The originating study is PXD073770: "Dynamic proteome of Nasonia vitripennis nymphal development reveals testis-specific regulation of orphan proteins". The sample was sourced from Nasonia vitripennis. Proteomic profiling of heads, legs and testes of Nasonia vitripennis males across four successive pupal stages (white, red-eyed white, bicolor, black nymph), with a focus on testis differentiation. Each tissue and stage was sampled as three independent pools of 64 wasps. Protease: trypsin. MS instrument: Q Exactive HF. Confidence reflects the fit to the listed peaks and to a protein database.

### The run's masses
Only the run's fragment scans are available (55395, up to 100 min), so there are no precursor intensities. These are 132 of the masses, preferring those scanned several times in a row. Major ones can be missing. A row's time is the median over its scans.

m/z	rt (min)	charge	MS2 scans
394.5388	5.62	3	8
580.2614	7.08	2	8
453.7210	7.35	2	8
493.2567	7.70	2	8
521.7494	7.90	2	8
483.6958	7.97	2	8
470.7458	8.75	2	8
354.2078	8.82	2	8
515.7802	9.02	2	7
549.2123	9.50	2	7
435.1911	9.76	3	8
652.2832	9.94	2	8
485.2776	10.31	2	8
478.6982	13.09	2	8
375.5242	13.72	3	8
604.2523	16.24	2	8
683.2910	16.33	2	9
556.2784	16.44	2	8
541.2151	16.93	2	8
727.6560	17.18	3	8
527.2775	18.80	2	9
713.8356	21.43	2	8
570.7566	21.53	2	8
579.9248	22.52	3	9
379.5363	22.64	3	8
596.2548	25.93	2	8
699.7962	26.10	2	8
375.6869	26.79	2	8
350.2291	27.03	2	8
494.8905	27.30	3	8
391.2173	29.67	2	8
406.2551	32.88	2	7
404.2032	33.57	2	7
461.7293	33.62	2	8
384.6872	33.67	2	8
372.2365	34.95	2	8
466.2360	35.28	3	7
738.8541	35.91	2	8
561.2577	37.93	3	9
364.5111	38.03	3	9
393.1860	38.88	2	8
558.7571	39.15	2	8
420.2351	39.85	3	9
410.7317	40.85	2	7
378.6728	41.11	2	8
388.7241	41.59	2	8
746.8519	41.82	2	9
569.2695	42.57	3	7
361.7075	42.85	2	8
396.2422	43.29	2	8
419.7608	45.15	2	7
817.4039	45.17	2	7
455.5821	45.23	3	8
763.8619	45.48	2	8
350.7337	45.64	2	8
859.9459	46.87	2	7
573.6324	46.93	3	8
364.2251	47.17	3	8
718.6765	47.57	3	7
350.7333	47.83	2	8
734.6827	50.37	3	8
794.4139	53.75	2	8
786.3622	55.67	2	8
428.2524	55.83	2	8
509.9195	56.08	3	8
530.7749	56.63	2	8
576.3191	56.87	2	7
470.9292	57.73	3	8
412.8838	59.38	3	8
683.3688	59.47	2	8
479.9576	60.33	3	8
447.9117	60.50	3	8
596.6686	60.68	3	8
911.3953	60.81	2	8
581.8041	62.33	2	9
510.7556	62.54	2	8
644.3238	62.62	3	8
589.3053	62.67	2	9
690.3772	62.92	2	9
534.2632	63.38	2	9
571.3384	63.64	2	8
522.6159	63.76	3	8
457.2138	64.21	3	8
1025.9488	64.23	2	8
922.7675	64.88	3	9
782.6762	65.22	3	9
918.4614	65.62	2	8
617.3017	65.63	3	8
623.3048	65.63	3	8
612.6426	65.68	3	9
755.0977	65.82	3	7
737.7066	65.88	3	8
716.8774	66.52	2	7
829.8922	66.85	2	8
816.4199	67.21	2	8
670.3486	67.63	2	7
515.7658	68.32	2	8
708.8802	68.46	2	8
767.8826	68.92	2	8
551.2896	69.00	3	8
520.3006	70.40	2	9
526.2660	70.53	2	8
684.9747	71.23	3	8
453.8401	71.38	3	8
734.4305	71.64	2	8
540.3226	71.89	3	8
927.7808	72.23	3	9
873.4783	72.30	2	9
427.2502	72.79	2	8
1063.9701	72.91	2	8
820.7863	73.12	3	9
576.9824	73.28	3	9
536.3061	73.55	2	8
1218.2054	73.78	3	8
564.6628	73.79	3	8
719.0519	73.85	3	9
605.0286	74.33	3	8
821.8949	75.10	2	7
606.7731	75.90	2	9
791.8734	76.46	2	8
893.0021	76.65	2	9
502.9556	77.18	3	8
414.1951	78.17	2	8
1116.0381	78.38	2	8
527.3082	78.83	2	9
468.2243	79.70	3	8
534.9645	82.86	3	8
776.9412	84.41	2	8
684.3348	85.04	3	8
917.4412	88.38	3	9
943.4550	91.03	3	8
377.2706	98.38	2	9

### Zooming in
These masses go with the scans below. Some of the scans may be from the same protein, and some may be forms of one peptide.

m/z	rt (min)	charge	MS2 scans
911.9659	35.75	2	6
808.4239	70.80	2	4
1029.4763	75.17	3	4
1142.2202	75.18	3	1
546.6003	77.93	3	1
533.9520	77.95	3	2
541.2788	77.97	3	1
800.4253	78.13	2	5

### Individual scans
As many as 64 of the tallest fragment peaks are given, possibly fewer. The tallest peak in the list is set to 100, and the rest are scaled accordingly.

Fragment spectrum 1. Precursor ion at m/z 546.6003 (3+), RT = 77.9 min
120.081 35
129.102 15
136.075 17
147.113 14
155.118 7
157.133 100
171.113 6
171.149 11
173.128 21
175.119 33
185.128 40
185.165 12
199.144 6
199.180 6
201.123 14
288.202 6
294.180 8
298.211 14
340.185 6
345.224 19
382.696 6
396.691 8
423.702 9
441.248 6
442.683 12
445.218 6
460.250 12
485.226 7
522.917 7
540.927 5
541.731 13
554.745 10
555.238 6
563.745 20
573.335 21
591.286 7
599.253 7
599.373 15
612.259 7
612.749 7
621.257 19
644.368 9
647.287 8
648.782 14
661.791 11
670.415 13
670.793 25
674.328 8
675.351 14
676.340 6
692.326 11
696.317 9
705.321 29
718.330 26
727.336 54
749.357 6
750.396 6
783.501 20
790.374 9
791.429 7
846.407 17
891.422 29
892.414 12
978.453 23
Best hit: AILVDLEPGTMDAVR with a calcium ion in place of two protons (+37.947 Da); the site is not settled
Conf.: 90%
Fragment assignments:
a2: 157.13
y13^2+: 727.34
b2: 185.13
y1: 175.12
y13-H2O^2+: 718.33
y12^2+: 670.79
y10^2+: 563.75
y3: 345.22
y11^2+: 621.26
y8: 846.41
b3: 298.21
y4: 460.25
y12-H2O^2+: 661.79
y10-H2O^2+: 554.75
y6-H2O: 674.33
y14^3+: 522.92
y13^3+: 485.23
y11-H2O^2+: 612.26
y5: 591.29
y11-NH3^2+: 612.75
y7: 749.36
y10-NH3^2+: 555.24
internal AV: 171.11
p-NH3^3+: 540.93

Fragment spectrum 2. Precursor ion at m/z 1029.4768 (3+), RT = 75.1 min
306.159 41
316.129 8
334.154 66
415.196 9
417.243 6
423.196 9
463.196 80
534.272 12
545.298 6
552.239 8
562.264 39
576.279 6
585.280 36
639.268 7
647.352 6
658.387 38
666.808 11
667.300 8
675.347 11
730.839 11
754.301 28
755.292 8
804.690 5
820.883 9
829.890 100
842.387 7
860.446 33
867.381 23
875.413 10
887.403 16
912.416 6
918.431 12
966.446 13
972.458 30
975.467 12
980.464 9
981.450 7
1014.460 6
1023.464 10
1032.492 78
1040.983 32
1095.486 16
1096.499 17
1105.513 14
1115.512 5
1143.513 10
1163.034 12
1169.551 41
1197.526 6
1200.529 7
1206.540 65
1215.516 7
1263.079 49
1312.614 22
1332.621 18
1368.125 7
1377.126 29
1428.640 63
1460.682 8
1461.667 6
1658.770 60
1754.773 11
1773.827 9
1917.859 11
Best hit: FWEVISDEHGIDPTGAYHGDSDLQLER
Conf.: 99%
Fragment assignments:
y15^2+: 829.89
b3: 463.20
y9: 1032.49
b2: 334.15
y22^2+: 1206.54
b12: 1428.64
y15: 1658.77
y23^2+: 1263.08
y10: 1169.55
a2: 306.16
b4: 562.26
y5: 658.39
y10^2+: 585.28
y7: 860.45
y19^2+: 1040.98
y18^2+: 972.46
y25^2+: 1377.13
y24^2+: 1312.61
y11: 1332.62
y20-H2O^2+: 1096.50
y16^2+: 887.40
y20^2+: 1105.51
a4: 534.27
y8: 975.47
y11^2+: 666.81
y13^2+: 730.84
b17: 1917.86
b5: 675.35
y24^3+: 875.41
b9: 1143.51
p-H2O^3+: 1023.46
y15-H2O^2+: 820.88
internal HGID: 423.20
internal WEV: 415.20
internal WE: 316.13
y13: 1460.68
y25-H2O^2+: 1368.13
b15^2+: 842.39
b10: 1200.53
y10-H2O^2+: 576.28
y26-NH3^2+: 1461.67
y4: 545.30
y3: 417.24
y22-H2O^2+: 1197.53
a5: 647.35
a9: 1115.51

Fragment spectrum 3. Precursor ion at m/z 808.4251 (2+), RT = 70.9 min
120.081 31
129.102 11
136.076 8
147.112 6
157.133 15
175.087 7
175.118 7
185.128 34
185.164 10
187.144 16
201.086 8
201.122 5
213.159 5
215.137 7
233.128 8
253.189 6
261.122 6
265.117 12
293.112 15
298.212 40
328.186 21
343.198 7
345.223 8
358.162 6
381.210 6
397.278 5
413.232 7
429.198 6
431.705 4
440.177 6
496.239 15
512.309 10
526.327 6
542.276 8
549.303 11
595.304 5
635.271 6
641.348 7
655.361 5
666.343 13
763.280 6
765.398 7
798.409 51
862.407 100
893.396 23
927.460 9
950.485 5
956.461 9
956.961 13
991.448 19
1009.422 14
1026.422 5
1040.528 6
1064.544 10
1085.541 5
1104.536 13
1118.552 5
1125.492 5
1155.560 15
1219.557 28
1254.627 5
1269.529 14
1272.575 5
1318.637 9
Compared with scan 1, this peptide measures about 21.94 Da lighter. Recurring here: that scan's b2, b3, y1 and y3.
Best hit: AILVDLEPGTM(ox)DAVR
Conf.: 55%
Other candidates: AILVDLEPGTMDSVR (confidence 10%); AILVDLEP(ox)GTMDAVR (confidence 10%)
Fragment assignments, taking the likeliest candidate:
y8: 862.41
y8-CH4SO: 798.41
b3: 298.21
b2: 185.13
y11: 1219.56
internal LVD: 328.19
y9: 991.45
y11-CH4SO: 1155.56
a2: 157.13
y10: 1104.54
b5: 512.31
y12: 1318.64
y3: 345.22
y1: 175.12
y10-CH4SO: 1040.53
internal DLE: 358.16
y12-CH4SO: 1254.63
b4: 397.28
y8^2+: 431.71

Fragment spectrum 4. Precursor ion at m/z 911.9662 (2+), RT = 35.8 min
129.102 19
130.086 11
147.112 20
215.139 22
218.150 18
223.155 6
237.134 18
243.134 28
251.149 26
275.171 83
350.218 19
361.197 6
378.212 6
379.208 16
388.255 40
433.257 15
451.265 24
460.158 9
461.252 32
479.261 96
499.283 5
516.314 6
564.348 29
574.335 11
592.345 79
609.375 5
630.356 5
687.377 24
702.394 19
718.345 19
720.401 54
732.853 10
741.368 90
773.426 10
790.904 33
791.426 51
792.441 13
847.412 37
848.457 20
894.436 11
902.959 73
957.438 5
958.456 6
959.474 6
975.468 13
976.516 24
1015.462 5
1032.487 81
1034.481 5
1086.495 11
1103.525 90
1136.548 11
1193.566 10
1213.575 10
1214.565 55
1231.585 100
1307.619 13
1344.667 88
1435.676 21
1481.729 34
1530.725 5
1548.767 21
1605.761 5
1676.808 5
Best hit: EIVHLQAGQC(cam)GNQIGAK
Conf.: 50%
Other candidates: EIVHIQAGQC(cam)GNQIGAK (confidence 50%)
Mass alone cannot separate the I and L versions.
Fragment assignments, taking the likeliest candidate:
y12: 1231.59
b4: 479.26
y14^2+: 741.37
y11: 1103.53
y13: 1344.67
y3: 275.17
y10: 1032.49
b5: 592.35
p-H2O^2+: 902.96
y12-NH3: 1214.57
b6: 720.40
y4: 388.26
y8: 847.41
y14: 1481.73
y15^2+: 790.90
b4-H2O: 461.25
a5: 564.35
b2: 243.13
internal HL: 251.15
a4: 451.27
y7: 687.38
b9: 976.52
a2: 215.14
b13: 1435.68
b14: 1548.77
y1: 147.11
b8: 848.46
internal IVH: 350.22
b6-H2O: 702.39
b13^2+: 718.35
y1-H2O: 129.10
internal VH: 237.13
y2: 218.15
internal HLQ: 379.21
y9: 975.47
b12: 1307.62
y11-NH3: 1086.50
b5-H2O: 574.34
y1-NH3: 130.09
b10: 1136.55
b7-H2O: 773.43
y14-NH3^2+: 732.85
b11: 1193.57
internal QC(cam)GN: 460.16
y5: 516.31
internal HL-CO: 223.16
y6: 630.36
y10-NH3: 1015.46
b15: 1605.76
y5-NH3: 499.28
b16: 1676.81

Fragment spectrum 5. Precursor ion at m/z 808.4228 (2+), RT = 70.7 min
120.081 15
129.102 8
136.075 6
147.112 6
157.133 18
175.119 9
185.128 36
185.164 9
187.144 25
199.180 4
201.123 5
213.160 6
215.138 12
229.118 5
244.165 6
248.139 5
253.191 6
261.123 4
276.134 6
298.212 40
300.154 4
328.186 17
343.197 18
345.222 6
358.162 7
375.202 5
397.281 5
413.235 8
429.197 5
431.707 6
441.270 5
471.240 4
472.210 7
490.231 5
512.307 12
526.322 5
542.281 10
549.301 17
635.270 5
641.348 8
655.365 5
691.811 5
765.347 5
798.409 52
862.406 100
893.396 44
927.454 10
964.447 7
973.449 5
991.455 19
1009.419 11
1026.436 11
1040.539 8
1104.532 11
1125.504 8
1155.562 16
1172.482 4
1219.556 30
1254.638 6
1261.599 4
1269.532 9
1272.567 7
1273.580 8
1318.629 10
Compared with scan 1, the neutral mass is about 21.95 Da lighter. Recurring here: that scan's b2, b3, y1 and y3.
Best hit: AILVDLEPGTM(ox)DAVR
Conf.: 85%
Other candidates: AILVDLEPGTMDSVR (confidence 10%)
The evidence is split between these peptides.
Fragment assignments, taking the likeliest candidate:
y8: 862.41
y8-CH4SO: 798.41
b3: 298.21
b2: 185.13
y11: 1219.56
y9: 991.46
a2: 157.13
internal LVD: 328.19
y11-CH4SO: 1155.56
b5: 512.31
y10: 1104.53
y12: 1318.63
y9-CH4SO: 927.45
y1: 175.12
y10-CH4SO: 1040.54
internal DLE: 358.16
y12-CH4SO: 1254.64
y8^2+: 431.71
y3: 345.22
y7: 765.35
internal ILVD: 441.27
b4: 397.28

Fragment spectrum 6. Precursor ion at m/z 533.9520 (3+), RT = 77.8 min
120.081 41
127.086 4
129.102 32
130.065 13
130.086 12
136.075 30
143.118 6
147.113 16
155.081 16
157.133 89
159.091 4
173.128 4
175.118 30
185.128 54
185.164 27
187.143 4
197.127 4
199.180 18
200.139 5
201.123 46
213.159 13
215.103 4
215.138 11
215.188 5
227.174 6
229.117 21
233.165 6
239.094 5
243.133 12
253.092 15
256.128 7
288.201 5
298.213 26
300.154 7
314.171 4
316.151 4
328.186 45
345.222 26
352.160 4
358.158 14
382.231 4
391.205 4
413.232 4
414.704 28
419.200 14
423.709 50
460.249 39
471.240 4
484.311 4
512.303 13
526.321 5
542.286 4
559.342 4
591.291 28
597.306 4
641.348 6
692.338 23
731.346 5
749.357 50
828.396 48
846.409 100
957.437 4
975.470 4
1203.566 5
Relative to scan 5, the neutral mass is about 16.00 Da lighter. The peaks in common include that scan's b2, b3, b5, y1 and y3. Moved by the same mass, divided by the ion's charge: scan 5's y7 to 749.36, y8 to 846.41, y8^2+ to 423.71, y11 to 1203.57.
Best hit: AILVDLEPGTMDAVR
Conf.: 99%
Fragment assignments:
y8: 846.41
a2: 157.13
b2: 185.13
y8^2+: 423.71
y7: 749.36
y8-H2O: 828.40
internal DL-CO: 201.12
internal LVD: 328.19
y4: 460.25
y1: 175.12
y8-H2O^2+: 414.70
y5: 591.29
internal LV-CO: 185.16
b3: 298.21
y3: 345.22
y6: 692.34
internal DL: 229.12
internal IL-CO: 199.18
internal PG: 155.08
internal DLE: 358.16
internal LV: 213.16
b5: 512.30
internal LE: 243.13
internal LE-CO: 215.14
internal PGT: 256.13
internal IL: 227.17
y7-H2O: 731.35
y11: 1203.57
y9-H2O: 957.44
internal VD: 215.10
a5: 484.31
internal PG-CO: 127.09

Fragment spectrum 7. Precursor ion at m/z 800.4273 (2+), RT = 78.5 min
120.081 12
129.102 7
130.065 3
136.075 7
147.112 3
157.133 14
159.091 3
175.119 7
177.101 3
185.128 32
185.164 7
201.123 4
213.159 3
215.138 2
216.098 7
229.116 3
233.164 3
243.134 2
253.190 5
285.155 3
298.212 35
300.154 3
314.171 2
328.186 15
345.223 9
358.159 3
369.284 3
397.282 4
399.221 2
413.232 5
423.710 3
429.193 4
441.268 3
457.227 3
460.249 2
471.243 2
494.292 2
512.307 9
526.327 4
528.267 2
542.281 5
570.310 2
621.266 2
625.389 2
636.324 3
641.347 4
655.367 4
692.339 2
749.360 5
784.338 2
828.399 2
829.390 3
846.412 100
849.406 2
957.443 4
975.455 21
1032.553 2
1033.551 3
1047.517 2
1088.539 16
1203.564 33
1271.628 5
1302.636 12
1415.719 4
The same neutral mass as scan 6, in a different charge state. The peaks in common include scan 6's y1, y3, y4, y6, y7, y8, y8^2+ and y11.
Best hit: AILVDLEPGTMDAVR
Conf.: 99%
Fragment assignments:
y8: 846.41
b3: 298.21
y11: 1203.56
b2: 185.13
y9: 975.46
y10: 1088.54
internal LVD: 328.19
a2: 157.13
y12: 1302.64
y3: 345.22
b5: 512.31
y1: 175.12
internal LV-CO: 185.16
y7: 749.36
y13: 1415.72
internal DL-CO: 201.12
y9-H2O: 957.44
b4: 397.28
internal LV: 213.16
internal DLE: 358.16
internal DL: 229.12
y8^2+: 423.71
internal VDLE: 457.23
y8-NH3: 829.39
a4: 369.28
internal ILVD: 441.27
internal LE-CO: 215.14
internal LE: 243.13
y4: 460.25
b6: 625.39
y6: 692.34
y8-H2O: 828.40
b5-H2O: 494.29

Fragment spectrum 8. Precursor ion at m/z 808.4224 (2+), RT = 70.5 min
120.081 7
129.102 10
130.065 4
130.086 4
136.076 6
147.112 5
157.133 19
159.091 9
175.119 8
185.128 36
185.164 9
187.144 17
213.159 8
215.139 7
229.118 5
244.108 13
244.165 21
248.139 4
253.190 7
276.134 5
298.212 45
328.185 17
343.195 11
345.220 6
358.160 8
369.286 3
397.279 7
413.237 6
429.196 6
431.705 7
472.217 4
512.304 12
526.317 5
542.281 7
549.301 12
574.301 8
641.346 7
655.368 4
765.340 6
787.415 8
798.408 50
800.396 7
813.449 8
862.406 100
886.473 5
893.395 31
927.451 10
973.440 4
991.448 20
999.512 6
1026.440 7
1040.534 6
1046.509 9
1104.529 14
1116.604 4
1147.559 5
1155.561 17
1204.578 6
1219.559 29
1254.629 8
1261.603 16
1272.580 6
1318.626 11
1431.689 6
The same precursor as scan 5 and at about the same time. The peaks in common include that scan's y1, y3, y8, y8^2+, y9, y10, y11 and y12.
Best hit: AILVDLEPGTM(ox)DAVR
Conf.: 80%
Other candidates: AILVDLEPGTMDSVR (confidence 15%)
The evidence is split between these peptides.
Fragment assignments, taking the likeliest candidate:
y8: 862.41
y8-CH4SO: 798.41
b3: 298.21
b2: 185.13
y11: 1219.56
y9: 991.45
a2: 157.13
internal LVD: 328.19
y11-CH4SO: 1155.56
y10: 1104.53
b5: 512.30
y12: 1318.63
y9-CH4SO: 927.45
internal LV-CO: 185.16
y12-CH4SO: 1254.63
internal LV: 213.16
y1: 175.12
internal DLE: 358.16
y8^2+: 431.71
b4: 397.28
y3: 345.22
y10-CH4SO: 1040.53
internal DL: 229.12
y9-H2O: 973.44
a4: 369.29
Further peaks fit a co-eluting peptide: WGLGGTC(cam)VNVGC(cam)IPK, charge 2, m/z 809.39; its peaks: y1 147.11, b2 244.11, y2 244.17, y5 574.30, y7 787.42, y8 886.47, y9 1046.51, y10 1147.56, y11 1204.58, y12 1261.60

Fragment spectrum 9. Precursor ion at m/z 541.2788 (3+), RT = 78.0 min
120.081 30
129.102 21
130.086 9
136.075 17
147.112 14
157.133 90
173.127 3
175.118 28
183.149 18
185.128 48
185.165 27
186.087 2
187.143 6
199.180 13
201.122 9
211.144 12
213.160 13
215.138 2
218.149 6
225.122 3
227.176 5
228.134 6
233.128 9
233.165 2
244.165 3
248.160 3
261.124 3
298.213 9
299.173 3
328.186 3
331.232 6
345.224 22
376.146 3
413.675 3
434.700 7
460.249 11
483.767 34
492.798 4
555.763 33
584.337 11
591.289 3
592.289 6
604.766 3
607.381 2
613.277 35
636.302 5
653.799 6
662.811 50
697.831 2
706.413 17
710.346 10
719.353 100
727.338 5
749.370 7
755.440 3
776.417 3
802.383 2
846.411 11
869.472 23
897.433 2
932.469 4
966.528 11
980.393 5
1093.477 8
Against scan 7, this peptide measures about 21.97 Da heavier. The peaks in common include that scan's b2, b3, y1, y3, y4 and y8.
Best hit: AILVDLEPGTMDAVR with a sodium ion in place of a proton (+21.982 Da); the site is not settled
Conf.: 90%
Fragment assignments:
y13^2+: 719.35
a2: 157.13
y12^2+: 662.81
b2: 185.13
y11^2+: 613.28
y10^2+: 555.76
y1: 175.12
internal LV-CO: 185.17
y3: 345.22
internal LV: 213.16
internal IL-CO: 199.18
y4: 460.25
y8: 846.41
y13-H2O^2+: 710.35
b3: 298.21
internal IL: 227.18
internal LVD: 328.19
b7: 776.42
y5: 591.29
y11-NH3^2+: 604.77
b6-H2O: 607.38

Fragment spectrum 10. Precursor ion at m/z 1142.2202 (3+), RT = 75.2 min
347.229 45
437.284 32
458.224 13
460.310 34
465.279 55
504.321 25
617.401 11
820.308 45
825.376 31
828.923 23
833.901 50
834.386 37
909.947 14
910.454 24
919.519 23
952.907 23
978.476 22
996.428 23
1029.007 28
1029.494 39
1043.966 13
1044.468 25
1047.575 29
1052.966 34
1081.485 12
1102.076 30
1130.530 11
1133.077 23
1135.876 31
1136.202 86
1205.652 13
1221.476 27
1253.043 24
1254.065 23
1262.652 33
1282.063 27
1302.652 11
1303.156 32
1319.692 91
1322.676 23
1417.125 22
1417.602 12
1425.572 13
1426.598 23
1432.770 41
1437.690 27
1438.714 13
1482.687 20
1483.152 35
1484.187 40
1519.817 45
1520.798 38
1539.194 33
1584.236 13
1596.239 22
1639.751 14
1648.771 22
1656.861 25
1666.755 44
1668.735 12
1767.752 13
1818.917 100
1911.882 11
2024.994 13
Best hit: KEAESC(cam)DC(cam)LQGFQLTHSLGGGTGAGMGTLLISK at M+1
Conf.: 90%
Fragment assignments:
y15: 1319.69
p-NH3^3+: 1136.20
y17: 1519.82
y3: 347.23
b7: 820.31
y16: 1432.77
y4: 460.31
b18^2+: 1052.97
y14: 1262.65
b30^2+: 1539.19
y26^2+ 13C: 1303.16
p-H2O^3+: 1135.88
y23^2+: 1102.08
y11: 1047.58
b10: 1221.48
b18-NH3^2+: 1044.47
y18: 1656.86
b24^2+: 1253.04
b17^2+: 996.43
y9: 919.52
y18^2+: 828.92
b16^2+: 952.91
b28-H2O^2+: 1417.13
b29^2+: 1482.69
y32-NH3^2+: 1639.75
b15: 1767.75
b4: 458.22
b18-H2O^2+: 1043.97
y13: 1205.65
b12: 1425.57
b28-NH3^2+: 1417.60
b19^2+: 1081.49
y26^2+: 1302.65

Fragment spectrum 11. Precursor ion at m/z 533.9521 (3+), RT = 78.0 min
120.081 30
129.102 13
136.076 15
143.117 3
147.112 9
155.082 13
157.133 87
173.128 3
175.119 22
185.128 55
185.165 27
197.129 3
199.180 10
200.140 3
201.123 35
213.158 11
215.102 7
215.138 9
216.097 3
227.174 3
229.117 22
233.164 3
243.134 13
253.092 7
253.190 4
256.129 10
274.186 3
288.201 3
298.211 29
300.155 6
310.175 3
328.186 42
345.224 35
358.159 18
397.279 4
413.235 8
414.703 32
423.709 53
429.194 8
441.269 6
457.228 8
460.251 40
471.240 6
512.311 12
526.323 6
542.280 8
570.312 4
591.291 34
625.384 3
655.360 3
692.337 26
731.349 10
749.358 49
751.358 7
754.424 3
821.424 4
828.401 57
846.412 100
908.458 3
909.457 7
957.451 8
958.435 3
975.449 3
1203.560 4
The same precursor as scan 6 and at about the same time. The peaks in common include that scan's y3, y4, y5, y6, y7, y8, y8^2+ and y11.
Best hit: AILVDLEPGTMDAVR
Conf.: 99%
Fragment assignments:
y8: 846.41
a2: 157.13
y8-H2O: 828.40
b2: 185.13
y8^2+: 423.71
y7: 749.36
internal LVD: 328.19
y4: 460.25
y3: 345.22
internal DL-CO: 201.12
y5: 591.29
y8-H2O^2+: 414.70
b3: 298.21
internal LV-CO: 185.17
y6: 692.34
y1: 175.12
internal DL: 229.12
internal DLE: 358.16
internal PG: 155.08
internal LE: 243.13
b5: 512.31
internal LV: 213.16
y7-H2O: 731.35
internal PGT: 256.13
internal IL-CO: 199.18
internal LE-CO: 215.14
y9-H2O: 957.45
internal VDLE: 457.23
internal VD: 215.10
internal ILVD: 441.27
b4: 397.28
y11: 1203.56
internal IL: 227.17
y9: 975.45
b7: 754.42
y9-NH3: 958.44
b6: 625.38
y2: 274.19

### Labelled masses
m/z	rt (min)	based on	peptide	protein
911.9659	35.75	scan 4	EIVHLQAGQC(cam)GNQIGAK (I or L uncertain)	Tubulin beta chain (A0A7M7G7H9)
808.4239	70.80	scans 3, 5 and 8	AILVDLEPGTM(ox)DAVR	Tubulin beta chain (A0A7M7G7H9)
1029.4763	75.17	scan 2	FWEVISDEHGIDPTGAYHGDSDLQLER	Tubulin beta chain (A0A7M7G7H9)
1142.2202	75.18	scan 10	KEAESC(cam)DC(cam)LQGFQLTHSLGGGTGAGMGTLLISK at M+1	Tubulin beta chain (A0A7M7G7H9)
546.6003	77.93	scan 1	AILVDLEPGTMDAVR with a calcium ion in place of two protons (+37.947 Da); the site is not settled	Tubulin beta chain (A0A7M7G7H9)
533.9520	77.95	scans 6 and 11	AILVDLEPGTMDAVR	Tubulin beta chain (A0A7M7G7H9)
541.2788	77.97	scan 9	AILVDLEPGTMDAVR + a sodium ion in place of a proton (+21.982 Da) (site open)	Tubulin beta chain (A0A7M7G7H9)
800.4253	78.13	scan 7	AILVDLEPGTMDAVR	Tubulin beta chain (A0A7M7G7H9)

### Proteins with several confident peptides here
- Scans 1, 2, 4, 5, 6, 7, 9, 10 and 11: 4 peptides of Tubulin beta chain (100114292, A0A7M7G7H9). These scans cover residues 3-46, 63-77 and 122-154 of its 446 residues. Scans 3 and 8 may belong here too.